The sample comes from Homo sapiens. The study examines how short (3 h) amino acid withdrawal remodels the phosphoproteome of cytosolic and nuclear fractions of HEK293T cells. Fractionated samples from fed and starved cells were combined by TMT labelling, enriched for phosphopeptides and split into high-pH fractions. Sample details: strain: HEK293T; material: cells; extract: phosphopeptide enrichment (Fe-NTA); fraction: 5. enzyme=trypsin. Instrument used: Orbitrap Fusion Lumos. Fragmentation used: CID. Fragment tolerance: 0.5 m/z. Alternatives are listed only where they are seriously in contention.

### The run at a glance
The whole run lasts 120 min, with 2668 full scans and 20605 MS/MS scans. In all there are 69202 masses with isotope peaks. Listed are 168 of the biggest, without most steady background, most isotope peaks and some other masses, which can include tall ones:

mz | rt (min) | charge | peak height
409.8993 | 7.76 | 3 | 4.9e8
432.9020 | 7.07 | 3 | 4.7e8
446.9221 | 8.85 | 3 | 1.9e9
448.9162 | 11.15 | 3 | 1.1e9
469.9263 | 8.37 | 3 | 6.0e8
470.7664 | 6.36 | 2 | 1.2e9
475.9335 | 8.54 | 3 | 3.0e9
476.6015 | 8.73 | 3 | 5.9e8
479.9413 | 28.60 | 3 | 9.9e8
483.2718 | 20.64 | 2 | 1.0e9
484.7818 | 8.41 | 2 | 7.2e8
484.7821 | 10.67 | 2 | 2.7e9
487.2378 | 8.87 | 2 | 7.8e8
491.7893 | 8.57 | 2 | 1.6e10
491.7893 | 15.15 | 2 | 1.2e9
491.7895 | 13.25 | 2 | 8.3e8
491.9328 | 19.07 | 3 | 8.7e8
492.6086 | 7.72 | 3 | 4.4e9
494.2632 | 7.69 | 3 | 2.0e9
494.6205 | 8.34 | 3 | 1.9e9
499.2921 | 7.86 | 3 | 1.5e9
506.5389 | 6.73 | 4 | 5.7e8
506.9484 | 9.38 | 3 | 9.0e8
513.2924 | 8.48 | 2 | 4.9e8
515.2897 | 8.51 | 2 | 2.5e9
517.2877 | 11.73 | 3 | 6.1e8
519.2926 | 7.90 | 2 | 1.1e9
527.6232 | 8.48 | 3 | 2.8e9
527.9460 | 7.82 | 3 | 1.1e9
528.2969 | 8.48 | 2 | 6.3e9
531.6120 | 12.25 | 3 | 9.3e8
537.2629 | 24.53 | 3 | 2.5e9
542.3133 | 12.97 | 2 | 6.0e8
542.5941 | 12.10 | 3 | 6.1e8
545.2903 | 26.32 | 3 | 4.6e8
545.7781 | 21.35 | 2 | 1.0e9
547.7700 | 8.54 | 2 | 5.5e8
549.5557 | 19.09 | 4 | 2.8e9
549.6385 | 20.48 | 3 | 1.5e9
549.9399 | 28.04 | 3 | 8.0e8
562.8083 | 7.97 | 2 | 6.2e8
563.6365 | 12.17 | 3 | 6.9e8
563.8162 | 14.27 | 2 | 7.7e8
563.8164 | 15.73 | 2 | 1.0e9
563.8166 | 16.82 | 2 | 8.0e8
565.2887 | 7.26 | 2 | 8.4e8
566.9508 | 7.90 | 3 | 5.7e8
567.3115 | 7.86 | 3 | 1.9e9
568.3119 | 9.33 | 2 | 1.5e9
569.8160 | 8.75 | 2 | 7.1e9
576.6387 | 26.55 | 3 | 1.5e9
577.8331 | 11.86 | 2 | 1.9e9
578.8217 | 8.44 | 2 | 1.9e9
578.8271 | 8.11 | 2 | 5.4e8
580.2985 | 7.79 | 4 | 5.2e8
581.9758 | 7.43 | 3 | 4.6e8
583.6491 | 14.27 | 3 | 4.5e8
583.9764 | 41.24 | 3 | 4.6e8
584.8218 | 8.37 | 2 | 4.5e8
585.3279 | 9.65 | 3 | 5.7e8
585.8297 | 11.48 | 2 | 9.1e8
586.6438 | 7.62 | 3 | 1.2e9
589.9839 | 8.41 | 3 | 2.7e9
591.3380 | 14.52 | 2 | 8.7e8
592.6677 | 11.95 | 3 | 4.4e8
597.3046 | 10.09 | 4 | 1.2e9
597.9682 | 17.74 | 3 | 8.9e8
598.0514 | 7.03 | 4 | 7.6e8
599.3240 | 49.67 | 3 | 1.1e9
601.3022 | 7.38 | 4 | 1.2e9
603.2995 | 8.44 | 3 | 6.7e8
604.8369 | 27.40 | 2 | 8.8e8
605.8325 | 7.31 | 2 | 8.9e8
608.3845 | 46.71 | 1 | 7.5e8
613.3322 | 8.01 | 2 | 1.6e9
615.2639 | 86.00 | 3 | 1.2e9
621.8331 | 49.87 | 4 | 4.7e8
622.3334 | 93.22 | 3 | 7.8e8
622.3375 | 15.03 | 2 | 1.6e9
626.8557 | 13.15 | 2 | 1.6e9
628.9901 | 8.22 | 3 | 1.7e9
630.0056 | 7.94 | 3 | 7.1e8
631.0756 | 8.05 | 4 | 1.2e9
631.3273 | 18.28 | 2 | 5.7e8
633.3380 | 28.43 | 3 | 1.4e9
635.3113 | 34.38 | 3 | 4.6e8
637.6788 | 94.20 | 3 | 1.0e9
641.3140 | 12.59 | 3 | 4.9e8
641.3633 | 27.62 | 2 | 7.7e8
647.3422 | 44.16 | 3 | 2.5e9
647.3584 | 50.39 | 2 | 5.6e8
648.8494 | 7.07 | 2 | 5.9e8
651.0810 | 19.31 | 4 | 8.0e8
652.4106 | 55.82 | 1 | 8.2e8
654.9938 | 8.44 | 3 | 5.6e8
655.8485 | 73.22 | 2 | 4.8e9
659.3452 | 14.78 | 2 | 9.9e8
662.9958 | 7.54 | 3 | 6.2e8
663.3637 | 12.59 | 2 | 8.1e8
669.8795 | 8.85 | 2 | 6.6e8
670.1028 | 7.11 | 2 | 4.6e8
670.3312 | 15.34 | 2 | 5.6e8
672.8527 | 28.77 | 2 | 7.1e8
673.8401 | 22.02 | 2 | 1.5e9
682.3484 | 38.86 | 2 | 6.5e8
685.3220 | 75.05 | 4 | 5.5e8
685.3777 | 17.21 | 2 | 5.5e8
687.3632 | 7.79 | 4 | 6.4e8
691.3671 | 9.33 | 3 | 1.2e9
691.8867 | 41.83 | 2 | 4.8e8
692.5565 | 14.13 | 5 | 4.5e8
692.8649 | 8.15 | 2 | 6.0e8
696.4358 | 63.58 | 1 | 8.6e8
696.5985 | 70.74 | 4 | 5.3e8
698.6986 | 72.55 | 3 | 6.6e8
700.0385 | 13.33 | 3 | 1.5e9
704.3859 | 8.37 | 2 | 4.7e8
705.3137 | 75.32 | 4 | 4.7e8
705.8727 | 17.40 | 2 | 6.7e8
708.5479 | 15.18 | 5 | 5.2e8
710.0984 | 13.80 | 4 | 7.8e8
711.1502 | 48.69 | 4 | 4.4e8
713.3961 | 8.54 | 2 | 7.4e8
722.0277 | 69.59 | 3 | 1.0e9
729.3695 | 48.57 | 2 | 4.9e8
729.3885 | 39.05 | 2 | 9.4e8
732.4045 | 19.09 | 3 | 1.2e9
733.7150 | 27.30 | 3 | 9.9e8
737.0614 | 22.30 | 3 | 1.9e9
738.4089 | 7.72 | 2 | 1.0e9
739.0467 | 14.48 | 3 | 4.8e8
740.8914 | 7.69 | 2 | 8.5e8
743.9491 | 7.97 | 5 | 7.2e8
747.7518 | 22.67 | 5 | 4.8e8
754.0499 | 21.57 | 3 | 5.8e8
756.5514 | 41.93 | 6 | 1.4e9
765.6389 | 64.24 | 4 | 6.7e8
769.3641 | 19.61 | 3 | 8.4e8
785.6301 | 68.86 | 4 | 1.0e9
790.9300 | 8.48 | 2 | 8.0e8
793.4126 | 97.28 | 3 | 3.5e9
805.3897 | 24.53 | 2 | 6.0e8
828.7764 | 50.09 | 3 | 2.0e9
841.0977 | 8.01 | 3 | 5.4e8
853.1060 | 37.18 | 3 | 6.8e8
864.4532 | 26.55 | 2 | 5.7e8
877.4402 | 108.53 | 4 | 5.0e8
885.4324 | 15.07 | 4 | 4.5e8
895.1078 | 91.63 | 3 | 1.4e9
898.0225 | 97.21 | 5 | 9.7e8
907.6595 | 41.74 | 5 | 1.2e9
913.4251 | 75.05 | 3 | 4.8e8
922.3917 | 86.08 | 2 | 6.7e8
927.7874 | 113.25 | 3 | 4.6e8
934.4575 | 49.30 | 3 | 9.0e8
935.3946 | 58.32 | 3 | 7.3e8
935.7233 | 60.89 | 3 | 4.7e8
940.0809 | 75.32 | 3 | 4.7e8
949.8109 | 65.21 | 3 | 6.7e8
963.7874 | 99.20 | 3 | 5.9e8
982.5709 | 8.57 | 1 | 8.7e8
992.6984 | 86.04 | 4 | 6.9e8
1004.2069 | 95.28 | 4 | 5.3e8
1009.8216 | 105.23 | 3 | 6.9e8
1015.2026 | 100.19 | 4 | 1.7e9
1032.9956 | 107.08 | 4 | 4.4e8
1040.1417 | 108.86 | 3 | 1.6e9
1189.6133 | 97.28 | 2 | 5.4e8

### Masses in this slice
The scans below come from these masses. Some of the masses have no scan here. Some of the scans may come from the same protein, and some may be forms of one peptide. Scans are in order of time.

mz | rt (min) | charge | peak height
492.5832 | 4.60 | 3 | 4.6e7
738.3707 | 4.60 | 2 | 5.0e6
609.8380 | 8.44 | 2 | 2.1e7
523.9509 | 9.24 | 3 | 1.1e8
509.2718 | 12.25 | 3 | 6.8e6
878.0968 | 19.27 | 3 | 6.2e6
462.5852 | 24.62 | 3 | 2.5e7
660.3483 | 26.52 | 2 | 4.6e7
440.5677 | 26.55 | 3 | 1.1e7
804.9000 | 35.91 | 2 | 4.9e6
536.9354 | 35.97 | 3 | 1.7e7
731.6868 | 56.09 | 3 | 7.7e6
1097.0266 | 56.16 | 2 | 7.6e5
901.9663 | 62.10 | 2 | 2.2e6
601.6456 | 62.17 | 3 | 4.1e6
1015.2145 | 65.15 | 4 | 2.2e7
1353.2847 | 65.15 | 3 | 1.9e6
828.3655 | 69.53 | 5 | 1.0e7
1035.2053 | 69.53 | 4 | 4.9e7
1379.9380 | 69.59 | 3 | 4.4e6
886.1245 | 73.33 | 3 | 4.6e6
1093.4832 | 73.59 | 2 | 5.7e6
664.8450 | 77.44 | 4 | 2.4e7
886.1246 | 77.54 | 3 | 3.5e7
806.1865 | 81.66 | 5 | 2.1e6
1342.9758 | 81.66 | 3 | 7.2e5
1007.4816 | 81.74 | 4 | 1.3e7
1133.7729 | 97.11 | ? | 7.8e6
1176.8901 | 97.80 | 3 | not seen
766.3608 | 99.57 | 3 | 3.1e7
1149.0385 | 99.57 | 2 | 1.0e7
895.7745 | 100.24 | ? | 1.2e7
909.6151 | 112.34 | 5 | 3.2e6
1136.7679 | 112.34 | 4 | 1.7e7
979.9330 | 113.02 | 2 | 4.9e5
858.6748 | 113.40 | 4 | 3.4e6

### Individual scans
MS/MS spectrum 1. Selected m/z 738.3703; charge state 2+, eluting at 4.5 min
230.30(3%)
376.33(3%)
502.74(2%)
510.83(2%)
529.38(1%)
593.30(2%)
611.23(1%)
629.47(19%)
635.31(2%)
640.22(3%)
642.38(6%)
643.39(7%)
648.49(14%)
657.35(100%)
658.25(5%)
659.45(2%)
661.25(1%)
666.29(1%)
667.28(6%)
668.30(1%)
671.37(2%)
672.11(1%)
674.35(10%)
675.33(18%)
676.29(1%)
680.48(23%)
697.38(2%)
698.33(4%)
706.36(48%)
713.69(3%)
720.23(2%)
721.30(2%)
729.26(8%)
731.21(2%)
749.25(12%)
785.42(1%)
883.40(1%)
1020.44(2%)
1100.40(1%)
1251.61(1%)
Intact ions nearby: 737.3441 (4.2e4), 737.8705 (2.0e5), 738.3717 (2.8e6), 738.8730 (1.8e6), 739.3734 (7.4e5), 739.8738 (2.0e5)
Peak labels:
* 376.33 = y1
* 629.47 = y3
* 593.30 = b3
* 680.48 = b4
* 698.33 = y4-H3PO4
* 785.42 = y5-H3PO4
* 749.25 = b5-H3PO4
* 729.26 = prec-H2O^2
Proposed sequence: [TMT6plex]-SM[Oxidation]ESS[Phospho]PRK[TMT6plex] - 95%
Protein: Lysine-rich nucleolar protein 1 (KNOP1, Q1ED39)

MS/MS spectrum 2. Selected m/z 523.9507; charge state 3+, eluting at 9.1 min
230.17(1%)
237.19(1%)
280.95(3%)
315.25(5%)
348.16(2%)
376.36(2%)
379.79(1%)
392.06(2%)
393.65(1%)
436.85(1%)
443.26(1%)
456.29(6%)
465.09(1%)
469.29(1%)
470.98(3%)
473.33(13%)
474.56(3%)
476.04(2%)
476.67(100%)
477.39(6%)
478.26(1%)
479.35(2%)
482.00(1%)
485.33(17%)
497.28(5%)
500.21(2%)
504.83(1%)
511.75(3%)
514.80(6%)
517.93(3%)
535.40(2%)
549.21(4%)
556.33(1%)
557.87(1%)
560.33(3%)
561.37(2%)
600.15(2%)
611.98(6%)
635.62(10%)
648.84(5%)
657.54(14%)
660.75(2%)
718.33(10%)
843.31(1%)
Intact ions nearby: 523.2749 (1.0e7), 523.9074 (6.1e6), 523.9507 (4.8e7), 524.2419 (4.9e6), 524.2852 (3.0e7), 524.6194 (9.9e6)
Peak labels: -
Proposed sequence: no confident match

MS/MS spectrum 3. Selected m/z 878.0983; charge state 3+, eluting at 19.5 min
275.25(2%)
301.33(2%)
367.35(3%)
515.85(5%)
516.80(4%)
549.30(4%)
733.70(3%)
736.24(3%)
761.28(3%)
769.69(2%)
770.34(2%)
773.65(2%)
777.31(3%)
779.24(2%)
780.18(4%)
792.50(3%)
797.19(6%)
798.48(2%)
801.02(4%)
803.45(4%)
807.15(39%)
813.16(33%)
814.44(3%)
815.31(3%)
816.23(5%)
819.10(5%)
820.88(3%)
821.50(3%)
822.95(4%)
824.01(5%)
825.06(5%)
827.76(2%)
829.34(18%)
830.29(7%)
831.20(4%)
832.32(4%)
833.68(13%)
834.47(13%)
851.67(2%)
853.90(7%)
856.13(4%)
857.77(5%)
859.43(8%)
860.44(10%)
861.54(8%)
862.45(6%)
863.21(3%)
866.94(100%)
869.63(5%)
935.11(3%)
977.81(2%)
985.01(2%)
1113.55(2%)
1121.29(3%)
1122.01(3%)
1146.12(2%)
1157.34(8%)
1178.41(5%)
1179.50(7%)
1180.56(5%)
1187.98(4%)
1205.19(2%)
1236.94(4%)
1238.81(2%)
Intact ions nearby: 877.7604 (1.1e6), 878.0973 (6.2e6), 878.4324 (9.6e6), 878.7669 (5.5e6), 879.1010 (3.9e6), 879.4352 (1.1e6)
Peak labels: -
Proposed sequence: unknown

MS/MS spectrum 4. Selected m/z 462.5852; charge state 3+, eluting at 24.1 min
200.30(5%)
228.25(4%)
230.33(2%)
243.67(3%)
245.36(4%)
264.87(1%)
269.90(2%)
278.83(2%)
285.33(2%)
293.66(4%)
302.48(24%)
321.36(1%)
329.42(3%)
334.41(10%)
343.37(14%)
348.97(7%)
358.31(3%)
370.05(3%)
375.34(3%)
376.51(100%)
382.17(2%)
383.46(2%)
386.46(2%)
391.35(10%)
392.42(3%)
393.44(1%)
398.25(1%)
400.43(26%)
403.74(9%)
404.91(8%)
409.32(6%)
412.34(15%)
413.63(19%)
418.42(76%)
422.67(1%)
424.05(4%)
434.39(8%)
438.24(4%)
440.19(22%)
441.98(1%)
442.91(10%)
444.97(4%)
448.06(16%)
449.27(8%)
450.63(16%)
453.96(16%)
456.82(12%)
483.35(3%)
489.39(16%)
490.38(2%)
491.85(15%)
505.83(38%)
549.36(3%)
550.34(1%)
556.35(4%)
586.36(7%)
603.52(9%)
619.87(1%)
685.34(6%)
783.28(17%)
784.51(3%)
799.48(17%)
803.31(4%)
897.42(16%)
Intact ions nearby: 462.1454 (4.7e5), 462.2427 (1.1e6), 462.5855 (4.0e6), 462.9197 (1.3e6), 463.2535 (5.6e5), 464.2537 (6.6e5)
Peak labels:
* 376.51 = y1
* 489.39 = y2
* 245.36 = y2^2
* 603.52 = y3
* 302.48 = y3^2
* 783.28 = b5
* 897.42 = b6
* 505.83 = b7^2
* 358.31 = y1-H2O
* 444.97 = y6-H3PO4^2
* 549.36 = b3-H2O
* 685.34 = b5-H3PO4
* 799.48 = b6-H3PO4
* 343.37 = b1 or b5-H3PO4^2
* 400.43 = b2 or b6-H3PO4^2
* 490.38 = y2 M+1
* 550.34 = b3-H2O M+1
Proposed sequence: [TMT6plex]-IGS[Phospho]TDNIK[TMT6plex] - 70% or [TMT6plex]-IGST[Phospho]DNIK[TMT6plex] - 20%
The peaks do not settle the modification site.
Protein: Microtubule-associated protein 2 (MAP2, P11137)

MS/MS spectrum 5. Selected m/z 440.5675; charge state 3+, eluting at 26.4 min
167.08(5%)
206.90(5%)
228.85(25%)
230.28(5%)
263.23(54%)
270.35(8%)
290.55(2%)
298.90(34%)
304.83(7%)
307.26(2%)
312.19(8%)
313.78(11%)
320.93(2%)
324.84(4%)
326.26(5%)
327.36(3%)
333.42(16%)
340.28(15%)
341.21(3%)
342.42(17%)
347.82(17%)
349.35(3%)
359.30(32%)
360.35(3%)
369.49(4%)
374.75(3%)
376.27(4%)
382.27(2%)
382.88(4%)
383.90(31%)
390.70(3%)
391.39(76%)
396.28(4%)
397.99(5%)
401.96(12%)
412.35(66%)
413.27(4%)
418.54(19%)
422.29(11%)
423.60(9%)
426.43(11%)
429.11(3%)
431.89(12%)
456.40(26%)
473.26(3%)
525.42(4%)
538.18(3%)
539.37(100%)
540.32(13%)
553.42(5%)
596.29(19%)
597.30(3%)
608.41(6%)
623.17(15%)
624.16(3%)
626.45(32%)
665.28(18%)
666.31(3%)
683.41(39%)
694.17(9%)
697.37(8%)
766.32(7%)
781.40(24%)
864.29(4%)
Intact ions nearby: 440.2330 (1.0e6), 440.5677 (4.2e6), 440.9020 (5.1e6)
Peak labels:
* 359.30 = y3
* 456.40 = y4
* 228.85 = y4^2
* 623.17 = y5
* 312.19 = y5^2
* 694.17 = y6
* 347.82 = y6^2
* 781.40 = y7
* 391.39 = y7^2
* 539.37 = b3
* 626.45 = b4
* 313.78 = b4^2
* 697.37 = b5
* 349.35 = b5^2
* 525.42 = y5-H3PO4
* 263.23 = y5-H3PO4^2
* 596.29 = y6-H3PO4
* 298.90 = y6-H3PO4^2
* 422.29 = b2-H2O
* 608.41 = b4-H2O
* 340.28 = b5-H2O^2
* 383.90 = b6-H3PO4^2
* 412.35 = a2
* 360.35 = y3 M+1
* 540.32 = b3 M+1
* 597.30 = y6-H3PO4 M+1
* 624.16 = y5 M+1
Proposed sequence: [TMT6plex]-PIVSAS[Phospho]PPSR - 99%
Protein: RNA-binding protein 33 (RBM33, Q96EV2)

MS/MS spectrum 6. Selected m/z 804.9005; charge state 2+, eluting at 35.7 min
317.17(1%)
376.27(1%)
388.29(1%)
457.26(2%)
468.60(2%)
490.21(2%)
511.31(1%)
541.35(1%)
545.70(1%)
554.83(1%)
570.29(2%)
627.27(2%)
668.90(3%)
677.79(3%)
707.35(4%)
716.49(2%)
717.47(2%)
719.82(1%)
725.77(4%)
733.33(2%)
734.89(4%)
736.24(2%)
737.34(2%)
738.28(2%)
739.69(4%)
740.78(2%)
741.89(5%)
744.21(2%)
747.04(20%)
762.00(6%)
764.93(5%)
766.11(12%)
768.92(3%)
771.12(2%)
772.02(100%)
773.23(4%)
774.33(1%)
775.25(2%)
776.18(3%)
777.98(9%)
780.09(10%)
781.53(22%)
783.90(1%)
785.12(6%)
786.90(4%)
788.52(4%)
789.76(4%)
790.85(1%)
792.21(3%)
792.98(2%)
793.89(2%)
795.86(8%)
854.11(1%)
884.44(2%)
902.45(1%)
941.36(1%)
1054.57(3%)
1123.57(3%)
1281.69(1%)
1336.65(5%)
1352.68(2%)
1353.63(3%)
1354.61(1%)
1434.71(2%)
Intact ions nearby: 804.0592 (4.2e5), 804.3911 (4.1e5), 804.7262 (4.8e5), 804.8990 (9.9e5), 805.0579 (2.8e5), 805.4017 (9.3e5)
Peak labels:
* 1054.57 = y9
* 1123.57 = y10-H3PO4
* 457.26 = b3-H3PO4
* 570.29 = b4-H3PO4
* 737.34 = b5-H2O
* 738.28 = b5-NH3
* 884.44 = b7-H3PO4
* 1336.65 = b11-H3PO4
* 668.90 = b11-H3PO4^2
* 795.86 = prec-H2O^2
Proposed sequence: [TMT6plex]-SAS[Phospho]LSNLHSLDR - 85% or anything else - 15%
Protein: Protein chibby homolog 1 (CBY1, Q9Y3M2)

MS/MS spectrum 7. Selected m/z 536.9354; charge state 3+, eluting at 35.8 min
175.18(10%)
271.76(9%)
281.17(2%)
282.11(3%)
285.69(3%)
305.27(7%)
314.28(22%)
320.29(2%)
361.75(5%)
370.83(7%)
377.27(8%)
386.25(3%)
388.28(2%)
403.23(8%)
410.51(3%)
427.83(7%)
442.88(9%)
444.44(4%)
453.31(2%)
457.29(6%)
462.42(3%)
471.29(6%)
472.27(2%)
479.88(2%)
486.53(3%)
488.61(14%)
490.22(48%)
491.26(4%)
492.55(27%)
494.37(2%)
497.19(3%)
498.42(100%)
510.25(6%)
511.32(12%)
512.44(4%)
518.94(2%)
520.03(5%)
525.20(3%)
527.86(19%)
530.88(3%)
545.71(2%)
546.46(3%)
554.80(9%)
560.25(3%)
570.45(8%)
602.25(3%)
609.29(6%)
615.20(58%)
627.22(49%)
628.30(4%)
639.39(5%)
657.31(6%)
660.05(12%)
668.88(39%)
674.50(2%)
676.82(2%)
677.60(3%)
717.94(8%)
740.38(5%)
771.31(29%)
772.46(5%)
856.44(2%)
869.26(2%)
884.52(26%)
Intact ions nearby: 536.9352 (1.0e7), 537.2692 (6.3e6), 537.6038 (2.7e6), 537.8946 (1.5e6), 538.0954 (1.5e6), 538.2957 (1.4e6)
Peak labels:
* 175.18 = y1
* 403.23 = y3
* 490.22 = y4
* 627.22 = y5
* 314.28 = y5^2
* 740.38 = y6
* 370.83 = y6^2
* 427.83 = y7^2
* 471.29 = y8^2
* 527.86 = y9^2
* 388.28 = b2
* 869.26 = b6
* 560.25 = b8^2
* 660.05 = b10^2
* 717.94 = b11^2
* 609.29 = y5-H2O
* 457.29 = b3-H3PO4
* 570.45 = b4-H3PO4
* 657.31 = b5-H3PO4
* 771.31 = b6-H3PO4
* 884.52 = b7-H3PO4
* 442.88 = b7-H3PO4^2
* 511.32 = b8-H3PO4^2
* 554.80 = b9-H3PO4^2
* 668.88 = b11-H3PO4^2
* 491.26 = y4 M+1
* 628.30 = y5 M+1
* 772.46 = b6-H3PO4 M+1
Proposed sequence: [TMT6plex]-SAS[Phospho]LSNLHSLDR - 80% or [TMT6plex]-S[Phospho]ASLSNLHSLDR - 15% or [TMT6plex]-SASLS[Phospho]NLHSLDR - 5%
The peaks do not settle the modification site.
Protein: Protein chibby homolog 1 (CBY1, Q9Y3M2)

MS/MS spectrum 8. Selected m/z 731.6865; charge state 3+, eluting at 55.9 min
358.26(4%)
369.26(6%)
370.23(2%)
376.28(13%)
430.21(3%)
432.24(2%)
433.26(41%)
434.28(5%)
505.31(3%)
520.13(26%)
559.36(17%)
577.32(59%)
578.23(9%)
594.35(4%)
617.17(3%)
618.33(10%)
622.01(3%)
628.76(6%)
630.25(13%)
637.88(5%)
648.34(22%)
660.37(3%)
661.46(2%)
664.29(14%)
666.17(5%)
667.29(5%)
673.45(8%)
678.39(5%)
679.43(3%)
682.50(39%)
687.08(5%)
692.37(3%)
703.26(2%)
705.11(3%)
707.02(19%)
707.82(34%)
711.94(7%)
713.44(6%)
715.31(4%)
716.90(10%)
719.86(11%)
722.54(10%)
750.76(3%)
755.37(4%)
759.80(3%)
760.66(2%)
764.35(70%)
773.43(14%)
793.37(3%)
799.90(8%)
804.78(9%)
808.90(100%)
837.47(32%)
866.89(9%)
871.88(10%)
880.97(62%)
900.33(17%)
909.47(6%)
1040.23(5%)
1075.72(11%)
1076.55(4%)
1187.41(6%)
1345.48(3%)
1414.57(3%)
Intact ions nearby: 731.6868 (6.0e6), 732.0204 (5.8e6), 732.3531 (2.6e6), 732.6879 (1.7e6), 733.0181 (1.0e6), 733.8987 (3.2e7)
Peak labels:
* 376.28 = y1
* 433.26 = y2
* 577.32 = y4
* 648.34 = y5
* 1187.41 = b8
* 637.88 = b9^2
* 1345.48 = b10
* 673.45 = b10^2
* 716.90 = b11^2
* 773.43 = b12^2
* 808.90 = b13^2
* 837.47 = b14^2
* 880.97 = b15^2
* 559.36 = y4-H2O
* 630.25 = y5-H2O
* 628.76 = b9-H2O^2
* 664.29 = b10-H2O^2
* 1414.57 = b11-H2O
* 707.82 = b11-H2O^2
* 764.35 = b12-H2O^2
* 759.80 = b13-H3PO4^2
* 799.90 = b13-H2O^2
* 871.88 = b15-H2O^2
* 900.33 = b16-H2O^2
* 434.28 = y2 M+1
* 578.23 = y4 M+1
Proposed sequence: [TMT6plex]-QPS[Phospho]SDSEFSASLAGSGK[TMT6plex] - 40% or [TMT6plex]-QPSS[Phospho]DSEFSASLAGSGK[TMT6plex] - 35% or [TMT6plex]-QPSSDS[Phospho]EFSASLAGSGK[TMT6plex] - 20%
The peaks do not settle the modification site.
Protein: Serine/threonine-protein kinase WNK3 (WNK3, Q9BYP7)

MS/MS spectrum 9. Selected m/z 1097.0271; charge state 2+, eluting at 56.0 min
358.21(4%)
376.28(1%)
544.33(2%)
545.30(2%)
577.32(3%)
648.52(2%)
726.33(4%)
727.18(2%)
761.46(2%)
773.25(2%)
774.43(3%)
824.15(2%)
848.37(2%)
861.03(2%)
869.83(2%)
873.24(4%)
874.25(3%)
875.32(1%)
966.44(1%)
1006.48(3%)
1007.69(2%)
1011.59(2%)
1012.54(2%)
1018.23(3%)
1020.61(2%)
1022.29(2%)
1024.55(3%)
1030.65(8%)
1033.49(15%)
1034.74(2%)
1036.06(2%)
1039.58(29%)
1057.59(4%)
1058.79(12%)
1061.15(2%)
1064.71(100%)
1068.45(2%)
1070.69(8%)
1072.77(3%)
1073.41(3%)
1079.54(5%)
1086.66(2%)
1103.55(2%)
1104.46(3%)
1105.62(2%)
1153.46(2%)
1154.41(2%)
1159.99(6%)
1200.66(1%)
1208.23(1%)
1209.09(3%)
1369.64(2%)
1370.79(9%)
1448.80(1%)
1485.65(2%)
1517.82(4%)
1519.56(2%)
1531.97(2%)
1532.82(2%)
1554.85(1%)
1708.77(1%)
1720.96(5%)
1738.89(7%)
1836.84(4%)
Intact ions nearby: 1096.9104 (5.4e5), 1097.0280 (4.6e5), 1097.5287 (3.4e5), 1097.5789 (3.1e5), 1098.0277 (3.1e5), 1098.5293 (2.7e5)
Peak labels:
* 376.28 = y1
* 577.32 = y4
* 761.46 = y6
* 1006.48 = y9
* 1153.46 = y10
* 1369.64 = y12
* 1738.89 = y15
* 726.33 = b5-H3PO4
* 1154.41 = y10 M+1
Proposed sequence: [TMT6plex]-QPSS[Phospho]DSEFSASLAGSGK[TMT6plex] - 45% or [TMT6plex]-QPS[Phospho]SDSEFSASLAGSGK[TMT6plex] - 40% or [TMT6plex]-QPSSDS[Phospho]EFSASLAGSGK[TMT6plex] - 5%
The peaks do not settle the modification site.
Protein: Serine/threonine-protein kinase WNK3 (WNK3, Q9BYP7)

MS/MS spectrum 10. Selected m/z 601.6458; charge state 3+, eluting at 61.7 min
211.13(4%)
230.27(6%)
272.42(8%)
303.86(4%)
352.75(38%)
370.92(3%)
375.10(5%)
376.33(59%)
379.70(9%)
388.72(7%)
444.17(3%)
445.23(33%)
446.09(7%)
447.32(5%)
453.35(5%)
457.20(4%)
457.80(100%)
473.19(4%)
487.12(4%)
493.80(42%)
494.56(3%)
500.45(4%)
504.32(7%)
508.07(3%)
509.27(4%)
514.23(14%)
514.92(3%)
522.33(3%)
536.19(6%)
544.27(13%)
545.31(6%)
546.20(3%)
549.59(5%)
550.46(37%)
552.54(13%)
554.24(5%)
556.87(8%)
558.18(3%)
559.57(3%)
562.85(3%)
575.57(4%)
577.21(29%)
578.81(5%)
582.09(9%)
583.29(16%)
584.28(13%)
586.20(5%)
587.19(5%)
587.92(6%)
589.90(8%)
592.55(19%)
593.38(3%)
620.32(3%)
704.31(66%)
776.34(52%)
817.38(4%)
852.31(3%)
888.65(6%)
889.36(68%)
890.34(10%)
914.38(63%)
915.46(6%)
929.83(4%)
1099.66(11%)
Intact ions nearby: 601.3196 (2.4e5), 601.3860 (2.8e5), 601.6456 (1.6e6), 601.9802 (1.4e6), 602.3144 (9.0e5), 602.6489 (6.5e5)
Peak labels:
* 272.42 = y2
* 704.31 = y6
* 352.75 = y6^2
* 817.38 = y7
* 914.38 = y8
* 457.80 = y8^2
* 514.23 = y9^2
* 578.81 = y10^2
* 776.34 = b5
* 889.36 = b6
* 445.23 = b6^2
* 493.80 = b7^2
* 1099.66 = b8
* 550.46 = b8^2
* 509.27 = y5-H3PO4
* 589.90 = b9-H2O^2
* 890.34 = b6 M+1
* 915.46 = y8 M+1
Proposed sequence: [TMT6plex]-TQSTEIPLPPAS[Phospho]PR - 99%
Protein: Serine/threonine-protein kinase WNK3 (WNK3, Q9BYP7)

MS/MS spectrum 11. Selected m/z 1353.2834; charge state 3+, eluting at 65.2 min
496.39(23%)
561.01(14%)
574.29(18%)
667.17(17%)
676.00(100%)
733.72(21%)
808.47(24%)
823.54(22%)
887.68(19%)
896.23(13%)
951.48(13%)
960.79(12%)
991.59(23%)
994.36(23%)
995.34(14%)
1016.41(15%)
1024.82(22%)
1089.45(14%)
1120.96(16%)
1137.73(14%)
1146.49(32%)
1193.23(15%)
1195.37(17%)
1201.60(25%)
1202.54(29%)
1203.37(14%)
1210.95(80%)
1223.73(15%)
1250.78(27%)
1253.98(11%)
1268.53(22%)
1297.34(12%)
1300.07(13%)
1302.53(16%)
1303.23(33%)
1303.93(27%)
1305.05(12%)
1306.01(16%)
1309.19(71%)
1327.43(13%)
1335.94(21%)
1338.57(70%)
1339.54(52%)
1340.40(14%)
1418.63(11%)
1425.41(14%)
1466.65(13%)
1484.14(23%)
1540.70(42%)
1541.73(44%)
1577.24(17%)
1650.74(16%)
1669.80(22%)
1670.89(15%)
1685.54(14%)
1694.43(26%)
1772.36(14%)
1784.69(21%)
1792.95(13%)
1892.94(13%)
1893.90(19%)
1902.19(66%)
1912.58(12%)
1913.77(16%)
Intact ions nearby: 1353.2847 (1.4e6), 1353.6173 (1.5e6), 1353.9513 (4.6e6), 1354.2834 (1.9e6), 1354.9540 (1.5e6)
Peak labels:
* 991.59 = y5
* 496.39 = y5^2
* 561.01 = y6^2
* 676.00 = y8^2
* 574.29 = b4
* 808.47 = b6
* 994.36 = b7
* 1223.73 = b9
* 1338.57 = b10
* 1540.70 = b12
* 1669.80 = b13
* 1297.34 = b20^2
* 896.23 = y12-H3PO4^2
* 1146.49 = y16-H3PO4^2
* 1210.95 = y17-H3PO4^2
* 1250.78 = y17-H2O^2
* 1306.01 = b21-H3PO4^2
* 733.72 = y2 or y9^2
* 1195.37 = y16^2 or y26^3
* 995.34 = b7 M+1
* 1339.54 = b10 M+1
* 1541.73 = b12 M+1
* 1670.89 = b13 M+1
Proposed sequence: [TMT6plex]-STGVSFWTQDSDENEQEQQS[Phospho]DTEEGSNK[TMT6plex]K[TMT6plex] - 85% or [TMT6plex]-STGVSFWTQDSDENEQEQQSDT[Phospho]EEGSNK[TMT6plex]K[TMT6plex] - 15%
The peaks do not settle the modification site.
Protein: Protein phosphatase 1 regulatory subunit 12A (PPP1R12A, O14974)

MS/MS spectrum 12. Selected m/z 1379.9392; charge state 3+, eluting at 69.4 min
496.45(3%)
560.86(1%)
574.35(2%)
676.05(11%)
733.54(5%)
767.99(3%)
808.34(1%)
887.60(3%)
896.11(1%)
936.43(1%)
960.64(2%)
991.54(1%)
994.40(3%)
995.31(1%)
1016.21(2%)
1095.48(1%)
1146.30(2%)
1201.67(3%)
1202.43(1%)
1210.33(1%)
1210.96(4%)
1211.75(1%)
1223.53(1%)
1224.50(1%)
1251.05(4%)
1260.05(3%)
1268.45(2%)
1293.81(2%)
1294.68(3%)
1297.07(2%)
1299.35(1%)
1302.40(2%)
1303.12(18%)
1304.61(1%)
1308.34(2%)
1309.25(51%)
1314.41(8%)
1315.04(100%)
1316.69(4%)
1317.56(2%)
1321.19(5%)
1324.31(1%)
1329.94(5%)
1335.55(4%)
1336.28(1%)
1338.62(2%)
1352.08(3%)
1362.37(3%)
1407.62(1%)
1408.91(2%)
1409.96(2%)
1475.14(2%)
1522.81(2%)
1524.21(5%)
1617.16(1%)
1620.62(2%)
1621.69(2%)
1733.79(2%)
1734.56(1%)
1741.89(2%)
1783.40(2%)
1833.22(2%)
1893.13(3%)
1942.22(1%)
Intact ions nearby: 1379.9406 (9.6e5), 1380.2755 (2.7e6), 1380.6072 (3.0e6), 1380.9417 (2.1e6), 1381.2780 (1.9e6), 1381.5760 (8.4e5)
Relative to scan 11, the neutral mass is about 79.97 Da heavier. Shared peaks include scan 11's b7, y5^2 and y8^2.
Peak labels:
* 733.54 = y2
* 496.45 = y5^2
* 676.05 = y8^2
* 1260.05 = y17^2
* 994.40 = b7
* 767.99 = y10-H3PO4^2
* 1210.96 = y17-H3PO4^2
* 1352.08 = y19-H3PO4^2
* 1016.21 = y22-H3PO4^3
* 995.31 = b7 M+1
Proposed sequence: [TMT6plex]-STGVSFWTQDS[Phospho]DENEQEQQS[Phospho]DTEEGSNK[TMT6plex]K[TMT6plex] - 85% or [TMT6plex]-STGVSFWTQDS[Phospho]DENEQEQQSDT[Phospho]EEGSNK[TMT6plex]K[TMT6plex] - 10%
The peaks do not settle the modification site.
Protein: Protein phosphatase 1 regulatory subunit 12A (PPP1R12A, O14974)

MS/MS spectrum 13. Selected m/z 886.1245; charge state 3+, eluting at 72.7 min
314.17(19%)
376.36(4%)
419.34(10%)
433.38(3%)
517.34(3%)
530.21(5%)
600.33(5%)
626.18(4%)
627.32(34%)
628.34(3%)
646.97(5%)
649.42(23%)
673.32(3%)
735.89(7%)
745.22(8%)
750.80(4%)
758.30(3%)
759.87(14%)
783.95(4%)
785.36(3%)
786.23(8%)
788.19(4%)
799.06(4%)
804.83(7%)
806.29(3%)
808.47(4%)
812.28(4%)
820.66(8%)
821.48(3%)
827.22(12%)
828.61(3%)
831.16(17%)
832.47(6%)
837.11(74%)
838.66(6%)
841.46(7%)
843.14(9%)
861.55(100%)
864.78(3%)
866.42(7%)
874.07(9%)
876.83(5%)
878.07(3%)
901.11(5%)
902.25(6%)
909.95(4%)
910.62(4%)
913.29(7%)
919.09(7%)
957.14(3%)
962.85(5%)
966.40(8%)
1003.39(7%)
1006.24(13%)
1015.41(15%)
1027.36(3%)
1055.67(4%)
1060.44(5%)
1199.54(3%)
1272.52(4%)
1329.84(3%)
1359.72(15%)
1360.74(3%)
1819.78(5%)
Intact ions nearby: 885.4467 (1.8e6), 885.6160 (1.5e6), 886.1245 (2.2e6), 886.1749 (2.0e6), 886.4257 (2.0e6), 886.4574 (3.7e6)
Peak labels:
* 376.36 = y1
* 530.21 = y3
* 627.32 = y4
* 314.17 = y4^2
* 837.11 = y6
* 419.34 = y6^2
* 517.34 = y8^2
* 649.42 = y10^2
* 799.06 = y13^2
* 827.22 = y14^2
* 913.29 = y16^2
* 962.85 = y17^2
* 831.16 = b7
* 902.25 = b8
* 1003.39 = b9
* 1060.44 = b10
* 1272.52 = b12
* 1359.72 = b13
* 1819.78 = b17
* 1199.54 = y10-H3PO4
* 600.33 = y10-H3PO4^2
* 861.55 = b17-H3PO4^2
* 909.95 = b18-H3PO4^2
* 966.40 = b19-H3PO4^2
* 1006.24 = y18^2 or b19-H2O^2
* 1015.41 = b19^2 or b20-H3PO4^2
* 628.34 = y4 M+1
* 1360.74 = b13 M+1
Proposed sequence: [TMT6plex]-EGGTASVATGPDSPS[Phospho]PVPLPPGK[TMT6plex] - 98%
Protein: Sterile alpha motif domain-containing protein 1 (SAMD1, Q6SPF0)

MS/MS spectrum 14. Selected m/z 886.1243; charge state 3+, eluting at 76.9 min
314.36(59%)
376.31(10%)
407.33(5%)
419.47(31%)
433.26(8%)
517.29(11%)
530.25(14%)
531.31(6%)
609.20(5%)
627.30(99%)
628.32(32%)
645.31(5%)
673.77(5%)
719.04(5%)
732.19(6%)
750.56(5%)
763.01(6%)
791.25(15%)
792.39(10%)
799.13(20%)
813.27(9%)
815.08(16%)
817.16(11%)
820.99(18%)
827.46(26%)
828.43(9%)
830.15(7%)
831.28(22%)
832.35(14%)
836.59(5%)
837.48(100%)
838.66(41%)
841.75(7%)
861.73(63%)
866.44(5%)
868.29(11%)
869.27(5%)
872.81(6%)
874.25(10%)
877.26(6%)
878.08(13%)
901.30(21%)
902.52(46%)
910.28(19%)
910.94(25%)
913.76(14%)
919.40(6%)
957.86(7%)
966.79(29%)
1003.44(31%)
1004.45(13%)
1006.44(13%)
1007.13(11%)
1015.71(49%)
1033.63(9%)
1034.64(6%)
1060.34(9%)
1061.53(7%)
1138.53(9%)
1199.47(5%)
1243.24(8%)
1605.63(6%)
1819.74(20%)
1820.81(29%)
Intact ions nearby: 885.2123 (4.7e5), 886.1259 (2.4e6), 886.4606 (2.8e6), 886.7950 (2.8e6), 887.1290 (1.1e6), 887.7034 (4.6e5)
The same precursor as scan 13, but 4 min later. A modification may sit on another residue here, which would move the fragments between the two sites. Recurring here: scan 13's y3, y4, y4^2, y6, y6^2, y8^2, y13^2 and y14^2.
Peak labels:
* 376.31 = y1
* 433.26 = y2
* 530.25 = y3
* 627.30 = y4
* 314.36 = y4^2
* 837.48 = y6
* 419.47 = y6^2
* 1033.63 = y8
* 517.29 = y8^2
* 750.56 = y12^2
* 799.13 = y13^2
* 827.46 = y14^2
* 878.08 = y15^2
* 645.31 = b5
* 732.19 = b6
* 831.28 = b7
* 902.52 = b8
* 1003.44 = b9
* 1060.34 = b10
* 1819.74 = b17
* 1015.71 = b19^2
* 813.27 = b7-H2O
* 1605.63 = b15-H2O
* 861.73 = b17-H3PO4^2
* 901.30 = b17-H2O^2
* 966.79 = b19-H3PO4^2
* 910.28 = b17^2 or b18-H3PO4^2
* 913.76 = y16^2 or y17-H3PO4^2
* 1006.44 = y18^2 or b19-H2O^2
* 531.31 = y3 M+1
* 628.32 = y4 M+1
* 832.35 = b7 M+1
* 838.66 = y6 M+1
* 1004.45 = b9 M+1
* 1034.64 = y8 M+1
* 1061.53 = b10 M+1
Proposed sequence: [TMT6plex]-EGGTASVATGPDS[Phospho]PSPVPLPPGK[TMT6plex] - 80% or [TMT6plex]-EGGTASVATGPDSPS[Phospho]PVPLPPGK[TMT6plex] - 20%
The peaks do not settle the modification site.
Protein: Sterile alpha motif domain-containing protein 1 (SAMD1, Q6SPF0)

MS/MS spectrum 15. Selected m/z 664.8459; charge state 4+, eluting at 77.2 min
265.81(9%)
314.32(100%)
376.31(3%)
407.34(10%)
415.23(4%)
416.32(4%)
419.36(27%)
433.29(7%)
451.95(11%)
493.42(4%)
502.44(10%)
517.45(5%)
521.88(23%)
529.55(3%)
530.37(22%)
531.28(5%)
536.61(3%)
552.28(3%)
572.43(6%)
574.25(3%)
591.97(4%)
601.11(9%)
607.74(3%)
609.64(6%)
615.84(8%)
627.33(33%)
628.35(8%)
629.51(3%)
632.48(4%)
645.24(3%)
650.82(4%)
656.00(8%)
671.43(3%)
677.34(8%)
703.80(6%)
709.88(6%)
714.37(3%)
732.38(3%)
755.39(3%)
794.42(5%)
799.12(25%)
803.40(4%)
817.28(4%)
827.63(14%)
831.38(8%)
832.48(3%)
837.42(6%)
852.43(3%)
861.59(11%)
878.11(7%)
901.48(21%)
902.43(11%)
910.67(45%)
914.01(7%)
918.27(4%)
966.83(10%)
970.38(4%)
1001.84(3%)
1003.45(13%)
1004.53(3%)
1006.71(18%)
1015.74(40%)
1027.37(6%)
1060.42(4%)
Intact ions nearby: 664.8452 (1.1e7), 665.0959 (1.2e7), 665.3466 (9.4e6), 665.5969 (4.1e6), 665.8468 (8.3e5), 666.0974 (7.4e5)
The same neutral mass as scan 13, in a different charge state, but 4 min later. A modification may sit on another residue here, which would move the fragments between the two sites. The peaks in common include scan 13's y1, y3, y4, y4^2, y6, y6^2, y13^2 and y14^2.
Peak labels:
* 376.31 = y1
* 433.29 = y2
* 530.37 = y3
* 265.81 = y3^2
* 627.33 = y4
* 314.32 = y4^2
* 837.42 = y6
* 419.36 = y6^2
* 799.12 = y13^2
* 827.63 = y14^2
* 878.11 = y15^2
* 574.25 = b4
* 645.24 = b5
* 732.38 = b6
* 831.38 = b7
* 1003.45 = b9
* 502.44 = b9^2
* 1060.42 = b10
* 910.67 = b17^2
* 1015.74 = b19^2
* 415.23 = y2-H2O
* 714.37 = b6-H2O
* 671.43 = b13-H3PO4^2
* 861.59 = b17-H3PO4^2
* 901.48 = b17-H2O^2
* 966.83 = b19-H3PO4^2
* 1006.71 = y18^2 or b19-H2O^2
* 531.28 = y3 M+1
* 628.35 = y4 M+1
* 832.48 = b7 M+1
* 1004.53 = b9 M+1
Proposed sequence: [TMT6plex]-EGGTASVATGPDS[Phospho]PSPVPLPPGK[TMT6plex] - 60% or [TMT6plex]-EGGTASVATGPDSPS[Phospho]PVPLPPGK[TMT6plex] - 35%
The peaks do not settle the modification site.
Protein: Sterile alpha motif domain-containing protein 1 (SAMD1, Q6SPF0)

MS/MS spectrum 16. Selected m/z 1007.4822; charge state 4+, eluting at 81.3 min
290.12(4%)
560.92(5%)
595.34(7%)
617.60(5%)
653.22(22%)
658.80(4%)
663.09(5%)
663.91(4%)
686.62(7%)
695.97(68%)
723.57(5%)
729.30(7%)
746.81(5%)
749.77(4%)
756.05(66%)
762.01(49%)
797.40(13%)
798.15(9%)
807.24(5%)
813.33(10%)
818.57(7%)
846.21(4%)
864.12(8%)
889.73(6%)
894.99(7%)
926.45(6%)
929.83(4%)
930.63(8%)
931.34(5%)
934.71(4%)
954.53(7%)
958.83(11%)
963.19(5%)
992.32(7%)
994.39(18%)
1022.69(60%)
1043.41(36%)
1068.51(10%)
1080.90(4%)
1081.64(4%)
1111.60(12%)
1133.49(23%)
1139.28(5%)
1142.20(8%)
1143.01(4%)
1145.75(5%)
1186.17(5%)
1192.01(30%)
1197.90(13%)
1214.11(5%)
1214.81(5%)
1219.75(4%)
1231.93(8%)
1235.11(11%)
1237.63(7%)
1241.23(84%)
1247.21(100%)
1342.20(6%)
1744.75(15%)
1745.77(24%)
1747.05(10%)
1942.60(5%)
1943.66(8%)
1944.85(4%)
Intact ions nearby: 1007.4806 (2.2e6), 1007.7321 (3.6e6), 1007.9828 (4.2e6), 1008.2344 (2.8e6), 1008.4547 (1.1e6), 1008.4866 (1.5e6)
Peak labels:
* 290.12 = y3
* 1744.75 = y17
* 560.92 = b9^2
* 617.60 = b10^2
* 1043.41 = b18^2
* 695.97 = b18^3
* 1142.20 = b20^2
* 762.01 = b20^3
* 813.33 = b22^3
* 1068.51 = b29^3
* 1111.60 = b30^3
* 1745.77 = b32^2
* 1197.90 = b33^3
* 797.40 = b14-H3PO4^2
* 994.39 = b18-H3PO4^2
* 663.09 = b18-H3PO4^3
* 729.30 = b20-H3PO4^3
* 1747.05 = b33-H3PO4^2
* 1214.11 = b34-H3PO4^3
* 1133.49 = b20-H2O^2 or b20-NH3^2
* 1192.01 = b33-NH3^3 or b33-H2O^3
Proposed sequence: [TMT6plex]-VEHPNGTGVLGPHS[Phospho]PPAQPTPGPPDNTLQETGTFPSS - 85% or anything else - 15%
Protein: tRNA (uracil-5-)-methyltransferase homolog A (TRMT2A, Q8IZ69)

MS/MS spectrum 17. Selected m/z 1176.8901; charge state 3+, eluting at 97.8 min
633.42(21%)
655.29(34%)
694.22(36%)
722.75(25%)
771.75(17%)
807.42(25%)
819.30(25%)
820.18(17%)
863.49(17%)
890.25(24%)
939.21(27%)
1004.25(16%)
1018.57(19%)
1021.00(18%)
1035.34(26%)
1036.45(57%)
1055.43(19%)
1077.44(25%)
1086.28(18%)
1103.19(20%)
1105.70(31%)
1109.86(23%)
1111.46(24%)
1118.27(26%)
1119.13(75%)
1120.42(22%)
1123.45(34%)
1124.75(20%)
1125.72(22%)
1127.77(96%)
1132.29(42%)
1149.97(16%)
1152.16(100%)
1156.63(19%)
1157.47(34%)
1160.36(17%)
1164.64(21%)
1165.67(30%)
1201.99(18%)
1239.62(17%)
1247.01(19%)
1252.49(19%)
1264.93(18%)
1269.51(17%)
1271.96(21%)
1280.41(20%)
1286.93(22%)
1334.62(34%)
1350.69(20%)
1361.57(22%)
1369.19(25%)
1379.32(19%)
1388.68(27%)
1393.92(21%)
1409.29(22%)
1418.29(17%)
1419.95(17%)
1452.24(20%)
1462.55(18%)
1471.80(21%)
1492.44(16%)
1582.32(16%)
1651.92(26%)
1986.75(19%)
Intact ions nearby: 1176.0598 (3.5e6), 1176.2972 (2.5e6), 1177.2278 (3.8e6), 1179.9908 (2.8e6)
Peak labels:
* 694.22 = y5
* 807.42 = y6
* 1036.45 = y8
* 1165.67 = y9
* 1393.92 = y11
* 1651.92 = y13
* 1986.75 = y16
* 1388.68 = y23^2
* 771.75 = b11^2
* 939.21 = b14^2
* 1004.25 = b15^2
* 1247.01 = b19^2
* 1361.57 = b21^2
* 1418.29 = b22^2
* 1018.57 = y8-H2O
* 655.29 = b4-H3PO4
* 722.75 = b11-H3PO4^2
* 890.25 = b14-H3PO4^2
* 1369.19 = b22-H3PO4^2
* 1409.29 = b22-H2O^2
Proposed sequence: [TMT6plex]-RS[Phospho]SLPSFETLDYGDEEDIETQLSSSGK[TMT6plex] - 30% or [TMT6plex]-RSS[Phospho]LPSFETLDYGDEEDIETQLSSSGK[TMT6plex] - 30% or [TMT6plex]-RSSLPS[Phospho]FETLDYGDEEDIETQLSSSGK[TMT6plex] - 15% or [TMT6plex]-RSSLPSFET[Phospho]LDYGDEEDIETQLSSSGK[TMT6plex] - 10%
The peaks do not settle the modification site.
Protein: Centrosomal protein of 89 kDa (CEP89, Q96ST8)

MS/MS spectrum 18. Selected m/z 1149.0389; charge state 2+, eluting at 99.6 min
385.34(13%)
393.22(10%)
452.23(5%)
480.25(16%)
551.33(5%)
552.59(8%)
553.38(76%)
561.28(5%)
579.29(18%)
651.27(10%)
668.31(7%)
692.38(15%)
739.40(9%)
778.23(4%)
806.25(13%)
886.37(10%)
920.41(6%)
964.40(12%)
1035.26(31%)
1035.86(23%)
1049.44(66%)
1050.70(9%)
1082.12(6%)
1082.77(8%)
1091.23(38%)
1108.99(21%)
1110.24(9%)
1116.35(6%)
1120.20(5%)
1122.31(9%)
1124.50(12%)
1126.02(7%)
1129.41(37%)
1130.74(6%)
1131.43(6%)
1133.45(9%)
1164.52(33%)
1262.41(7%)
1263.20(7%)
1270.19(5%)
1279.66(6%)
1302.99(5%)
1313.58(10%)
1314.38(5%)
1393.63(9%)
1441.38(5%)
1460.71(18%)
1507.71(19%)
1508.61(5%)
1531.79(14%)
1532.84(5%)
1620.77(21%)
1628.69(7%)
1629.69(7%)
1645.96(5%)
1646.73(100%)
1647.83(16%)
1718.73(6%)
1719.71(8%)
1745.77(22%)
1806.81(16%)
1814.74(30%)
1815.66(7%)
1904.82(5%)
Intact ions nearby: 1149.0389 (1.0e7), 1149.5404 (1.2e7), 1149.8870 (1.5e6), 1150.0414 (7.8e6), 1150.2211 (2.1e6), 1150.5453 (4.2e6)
Peak labels:
* 385.34 = y3
* 651.27 = y5
* 1262.41 = y10
* 1718.73 = y14
* 1904.82 = y16
* 393.22 = b1
* 480.25 = b2
* 579.29 = b3
* 692.38 = b4
* 806.25 = b5
* 920.41 = b6
* 1313.58 = b9
* 1460.71 = b10
* 1531.79 = b11
* 1646.73 = b12
* 1745.77 = b13
* 553.38 = y5-H3PO4
* 668.31 = y6-H3PO4
* 739.40 = y7-H3PO4
* 886.37 = y8-H3PO4
* 1049.44 = y9-H3PO4
* 1164.52 = y10-H3PO4
* 1279.66 = y11-H3PO4
* 1393.63 = y12-H3PO4
* 1507.71 = y13-H3PO4
* 1620.77 = y14-H3PO4
* 1719.71 = y15-H3PO4
* 1806.81 = y16-H3PO4
* 561.28 = b3-H2O
* 1133.45 = b8-NH3
* 1628.69 = b12-H2O
* 1629.69 = b12-NH3
* 1814.74 = b14-H3PO4
* 452.23 = a2
* 551.33 = a3
* 1508.61 = y13-H3PO4 M+1
* 1532.84 = b11 M+1
* 1647.83 = b12 M+1
* 1815.66 = b14-H3PO4 M+1
Proposed sequence: [TMT6plex]-YSVLNNDDYFADVS[Phospho]PLR - 99%
Protein: Lysine-rich nucleolar protein 1 (KNOP1, Q1ED39)

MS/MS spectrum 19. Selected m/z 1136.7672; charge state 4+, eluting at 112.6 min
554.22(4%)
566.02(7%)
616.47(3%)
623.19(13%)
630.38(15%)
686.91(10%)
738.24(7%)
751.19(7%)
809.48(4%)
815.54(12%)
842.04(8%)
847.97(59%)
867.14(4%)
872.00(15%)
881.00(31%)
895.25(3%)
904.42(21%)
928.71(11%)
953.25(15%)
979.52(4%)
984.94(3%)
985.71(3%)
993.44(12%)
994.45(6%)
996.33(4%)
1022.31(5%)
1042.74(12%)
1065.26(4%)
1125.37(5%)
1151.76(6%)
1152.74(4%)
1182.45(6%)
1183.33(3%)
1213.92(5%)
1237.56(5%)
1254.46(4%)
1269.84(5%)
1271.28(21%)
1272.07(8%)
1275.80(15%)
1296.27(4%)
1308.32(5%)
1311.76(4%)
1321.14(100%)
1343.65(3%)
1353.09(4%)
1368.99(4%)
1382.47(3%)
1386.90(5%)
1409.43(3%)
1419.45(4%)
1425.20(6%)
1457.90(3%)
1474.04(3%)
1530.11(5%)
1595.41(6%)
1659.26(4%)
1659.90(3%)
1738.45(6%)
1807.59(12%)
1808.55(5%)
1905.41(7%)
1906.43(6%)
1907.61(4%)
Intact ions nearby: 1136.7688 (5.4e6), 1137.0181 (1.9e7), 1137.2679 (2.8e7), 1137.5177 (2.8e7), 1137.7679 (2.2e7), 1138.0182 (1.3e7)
Peak labels:
* 623.19 = y5
* 1382.47 = y11
* 1807.59 = y14
* 904.42 = y14^2
* 554.22 = b3
* 993.44 = b7
* 630.38 = b9^2
* 686.91 = b10^2
* 815.54 = b12^2
* 872.00 = b13^2
* 928.71 = b14^2
* 984.94 = b15^2
* 1042.74 = b16^2
* 1271.28 = b20^2
* 847.97 = b20^3
* 1321.14 = b21^2
* 881.00 = b21^3
* 842.04 = b20-H2O^3 or b20-NH3^3
* 953.25 = y16-H3PO4^2 or y15^2
* 994.45 = b7 M+1
* 1808.55 = y14 M+1
Proposed sequence: [TMT6plex]-NPLPNIDHELQELLIDRGEDVPS[Phospho]EEEEEEENGFEDR - 99%
Protein: RNA-binding protein NOB1 (NOB1, Q9ULX3)

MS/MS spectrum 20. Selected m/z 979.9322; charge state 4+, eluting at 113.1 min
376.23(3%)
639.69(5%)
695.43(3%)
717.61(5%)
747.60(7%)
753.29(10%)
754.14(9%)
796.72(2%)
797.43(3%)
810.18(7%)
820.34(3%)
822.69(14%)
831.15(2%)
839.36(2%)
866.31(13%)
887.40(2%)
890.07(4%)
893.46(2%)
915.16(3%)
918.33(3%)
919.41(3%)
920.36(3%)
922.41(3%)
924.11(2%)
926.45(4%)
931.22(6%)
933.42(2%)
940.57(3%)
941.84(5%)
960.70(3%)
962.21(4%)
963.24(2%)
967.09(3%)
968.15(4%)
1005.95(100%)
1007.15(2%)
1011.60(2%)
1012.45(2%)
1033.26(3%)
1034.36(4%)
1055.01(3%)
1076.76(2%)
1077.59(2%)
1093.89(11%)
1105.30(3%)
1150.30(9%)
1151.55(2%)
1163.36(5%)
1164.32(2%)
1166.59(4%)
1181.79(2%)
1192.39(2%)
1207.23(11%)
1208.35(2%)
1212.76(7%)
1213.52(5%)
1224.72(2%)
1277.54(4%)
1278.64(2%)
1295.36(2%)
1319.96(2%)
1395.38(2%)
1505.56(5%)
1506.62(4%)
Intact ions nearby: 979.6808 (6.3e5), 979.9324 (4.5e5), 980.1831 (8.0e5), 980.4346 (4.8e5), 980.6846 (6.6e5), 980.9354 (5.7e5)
Peak labels:
* 1505.56 = y13
* 753.29 = y13^2
* 866.31 = y15^2
* 1212.76 = y21^2
* 918.33 = b6
* 1093.89 = b17^2
* 1150.30 = b18^2
* 1506.62 = y13 M+1
Proposed sequence: [TMT6plex]-ALMDEEDMDDVVDADEYLIPQQGFFSS[Phospho]PSTSR - 50% or [TMT6plex]-ALMDEEDMDDVVDADEYLIPQQGFFSSPSTS[Phospho]R - 10% or [TMT6plex]-ALMDEEDMDDVVDADEYLIPQQGFFS[Phospho]SPSTSR - 10% or [TMT6plex]-ALMDEEDMDDVVDADEYLIPQQGFFSSPS[Phospho]TSR - 10% or anything else - 20%
The peaks do not settle the modification site.
Protein: Epidermal growth factor receptor (EGFR, P00533)

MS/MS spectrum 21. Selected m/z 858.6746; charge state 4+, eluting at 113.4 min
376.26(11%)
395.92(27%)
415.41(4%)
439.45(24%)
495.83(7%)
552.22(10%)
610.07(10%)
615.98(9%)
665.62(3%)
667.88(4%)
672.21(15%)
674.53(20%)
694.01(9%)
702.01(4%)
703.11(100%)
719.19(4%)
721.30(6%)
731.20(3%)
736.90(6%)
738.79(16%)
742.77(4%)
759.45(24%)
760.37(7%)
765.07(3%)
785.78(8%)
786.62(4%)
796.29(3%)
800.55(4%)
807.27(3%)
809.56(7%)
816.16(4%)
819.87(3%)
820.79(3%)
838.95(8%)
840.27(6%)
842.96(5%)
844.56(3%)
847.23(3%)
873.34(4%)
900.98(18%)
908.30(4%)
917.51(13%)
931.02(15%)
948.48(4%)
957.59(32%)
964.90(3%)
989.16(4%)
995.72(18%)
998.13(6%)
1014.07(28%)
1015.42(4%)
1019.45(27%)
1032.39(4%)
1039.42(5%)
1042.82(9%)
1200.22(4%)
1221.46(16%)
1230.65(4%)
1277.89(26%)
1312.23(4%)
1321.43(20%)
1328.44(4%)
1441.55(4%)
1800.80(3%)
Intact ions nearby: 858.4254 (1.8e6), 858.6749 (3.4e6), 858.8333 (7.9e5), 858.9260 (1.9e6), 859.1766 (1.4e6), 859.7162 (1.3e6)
Peak labels:
* 376.26 = y1
* 395.92 = y3^2
* 439.45 = y4^2
* 495.83 = y5^2
* 610.07 = y7^2
* 674.53 = y8^2
* 703.11 = y9^2
* 759.45 = y10^2
* 816.16 = y11^2
* 931.02 = y13^2
* 995.72 = y14^2
* 702.01 = y15^3
* 1200.22 = y17^2
* 800.55 = y17^3
* 838.95 = y18^3
* 731.20 = b5
* 917.51 = b6
* 1032.39 = b7
* 1328.44 = b9
* 1441.55 = b10
* 785.78 = b11^2
* 1800.80 = b13
* 957.59 = b14^2
* 1014.07 = b15^2
* 1042.82 = b16^2
* 1221.46 = b19^2
* 1277.89 = b20^2
* 1321.43 = b21^2
* 1230.65 = b9-H3PO4
* 908.30 = b14-H3PO4^2
* 948.48 = b14-H2O^2
* 964.90 = b15-H3PO4^2
* 1312.23 = b21-H2O^2
* 615.98 = b9-H3PO4^2 or b4
* 900.98 = b13^2 or y19^3
Proposed sequence: [TMT6plex]-AADEDWDS[Phospho]ELEDDLLGEDLLSGK[TMT6plex]K[TMT6plex] isolated at M+1 - 99%
Protein: RNA-binding protein 33 (RBM33, Q96EV2)

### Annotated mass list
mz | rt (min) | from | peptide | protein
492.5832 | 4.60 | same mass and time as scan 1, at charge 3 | [TMT6plex]-SM[Oxidation]ESS[Phospho]PRK[TMT6plex] | KNOP1
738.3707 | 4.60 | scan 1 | [TMT6plex]-SM[Oxidation]ESS[Phospho]PRK[TMT6plex] | KNOP1
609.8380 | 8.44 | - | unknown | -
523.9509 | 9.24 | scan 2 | unknown | -
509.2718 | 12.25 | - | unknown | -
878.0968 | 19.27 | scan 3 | unknown | -
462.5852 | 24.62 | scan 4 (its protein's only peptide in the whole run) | [TMT6plex]-IGS[Phospho]TDNIK[TMT6plex] (site uncertain) | MAP2 (rests on one peptide)
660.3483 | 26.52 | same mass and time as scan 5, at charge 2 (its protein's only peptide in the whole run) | [TMT6plex]-PIVSAS[Phospho]PPSR | RBM33 (rests on one peptide)
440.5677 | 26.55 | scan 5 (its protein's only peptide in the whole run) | [TMT6plex]-PIVSAS[Phospho]PPSR | RBM33 (rests on one peptide)
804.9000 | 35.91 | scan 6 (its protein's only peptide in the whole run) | [TMT6plex]-SAS[Phospho]LSNLHSLDR | CBY1 (rests on one peptide)
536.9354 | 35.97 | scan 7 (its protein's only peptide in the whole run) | [TMT6plex]-SAS[Phospho]LSNLHSLDR (site uncertain) | CBY1 (rests on one peptide)
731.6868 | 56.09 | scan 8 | [TMT6plex]-QPS[Phospho]SDSEFSASLAGSGK[TMT6plex] (site uncertain) | WNK3
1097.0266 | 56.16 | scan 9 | [TMT6plex]-QPSS[Phospho]DSEFSASLAGSGK[TMT6plex] (site uncertain) | WNK3
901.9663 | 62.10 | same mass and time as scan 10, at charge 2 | [TMT6plex]-TQSTEIPLPPAS[Phospho]PR | WNK3
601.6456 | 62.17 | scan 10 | [TMT6plex]-TQSTEIPLPPAS[Phospho]PR | WNK3
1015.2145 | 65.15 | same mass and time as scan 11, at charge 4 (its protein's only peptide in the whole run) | [TMT6plex]-STGVSFWTQDSDENEQEQQS[Phospho]DTEEGSNK[TMT6plex]K[TMT6plex] (site uncertain) | PPP1R12A (rests on one peptide)
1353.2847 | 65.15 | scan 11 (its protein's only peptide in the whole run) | [TMT6plex]-STGVSFWTQDSDENEQEQQS[Phospho]DTEEGSNK[TMT6plex]K[TMT6plex] (site uncertain) | PPP1R12A (rests on one peptide)
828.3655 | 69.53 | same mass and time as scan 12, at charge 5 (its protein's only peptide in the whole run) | [TMT6plex]-STGVSFWTQDS[Phospho]DENEQEQQS[Phospho]DTEEGSNK[TMT6plex]K[TMT6plex] (site uncertain) | PPP1R12A (rests on one peptide)
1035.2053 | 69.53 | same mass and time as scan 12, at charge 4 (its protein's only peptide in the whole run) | [TMT6plex]-STGVSFWTQDS[Phospho]DENEQEQQS[Phospho]DTEEGSNK[TMT6plex]K[TMT6plex] (site uncertain) | PPP1R12A (rests on one peptide)
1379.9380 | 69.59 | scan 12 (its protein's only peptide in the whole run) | [TMT6plex]-STGVSFWTQDS[Phospho]DENEQEQQS[Phospho]DTEEGSNK[TMT6plex]K[TMT6plex] (site uncertain) | PPP1R12A (rests on one peptide)
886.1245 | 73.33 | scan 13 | [TMT6plex]-EGGTASVATGPDSPS[Phospho]PVPLPPGK[TMT6plex] | SAMD1
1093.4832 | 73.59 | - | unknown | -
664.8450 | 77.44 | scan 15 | [TMT6plex]-EGGTASVATGPDS[Phospho]PSPVPLPPGK[TMT6plex] (site uncertain) | SAMD1
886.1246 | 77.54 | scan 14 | [TMT6plex]-EGGTASVATGPDS[Phospho]PSPVPLPPGK[TMT6plex] (site uncertain) | SAMD1
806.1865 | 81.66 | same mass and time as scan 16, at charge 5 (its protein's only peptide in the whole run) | [TMT6plex]-VEHPNGTGVLGPHS[Phospho]PPAQPTPGPPDNTLQETGTFPSS | TRMT2A (rests on one peptide)
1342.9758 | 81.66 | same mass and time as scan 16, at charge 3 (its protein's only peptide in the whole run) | [TMT6plex]-VEHPNGTGVLGPHS[Phospho]PPAQPTPGPPDNTLQETGTFPSS | TRMT2A (rests on one peptide)
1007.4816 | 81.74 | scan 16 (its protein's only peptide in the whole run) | [TMT6plex]-VEHPNGTGVLGPHS[Phospho]PPAQPTPGPPDNTLQETGTFPSS | TRMT2A (rests on one peptide)
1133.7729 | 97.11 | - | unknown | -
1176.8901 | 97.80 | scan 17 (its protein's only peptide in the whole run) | [TMT6plex]-RS[Phospho]SLPSFETLDYGDEEDIETQLSSSGK[TMT6plex] (site uncertain) | CEP89 (rests on one peptide)
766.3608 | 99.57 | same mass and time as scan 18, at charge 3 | [TMT6plex]-YSVLNNDDYFADVS[Phospho]PLR | KNOP1
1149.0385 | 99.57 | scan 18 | [TMT6plex]-YSVLNNDDYFADVS[Phospho]PLR | KNOP1
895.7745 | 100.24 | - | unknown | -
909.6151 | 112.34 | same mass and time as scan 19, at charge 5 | [TMT6plex]-NPLPNIDHELQELLIDRGEDVPS[Phospho]EEEEEEENGFEDR | NOB1
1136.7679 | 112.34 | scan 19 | [TMT6plex]-NPLPNIDHELQELLIDRGEDVPS[Phospho]EEEEEEENGFEDR | NOB1
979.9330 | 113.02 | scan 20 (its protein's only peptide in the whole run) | [TMT6plex]-ALMDEEDMDDVVDADEYLIPQQGFFSS[Phospho]PSTSR (site uncertain) | EGFR (rests on one peptide)
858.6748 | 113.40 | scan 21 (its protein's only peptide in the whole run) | [TMT6plex]-AADEDWDS[Phospho]ELEDDLLGEDLLSGK[TMT6plex]K[TMT6plex] isolated at M+1 | RBM33 (rests on one peptide)

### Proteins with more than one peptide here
- Scans 1 and 18: 2 peptides of Lysine-rich nucleolar protein 1 (KNOP1, Q1ED39). These scans cover residues 29-45 and 234-241 of its 458 residues.
- Scans 5 and 21: 2 peptides of RNA-binding protein 33 (RBM33, Q96EV2). These scans cover residues 34-57 and 736-745 of its 1170 residues.
- Scans 8, 9 and 10: 2 peptides of Serine/threonine-protein kinase WNK3 (WNK3, Q9BYP7). These scans cover residues 1468-1484 and 1574-1587 of its 1800 residues.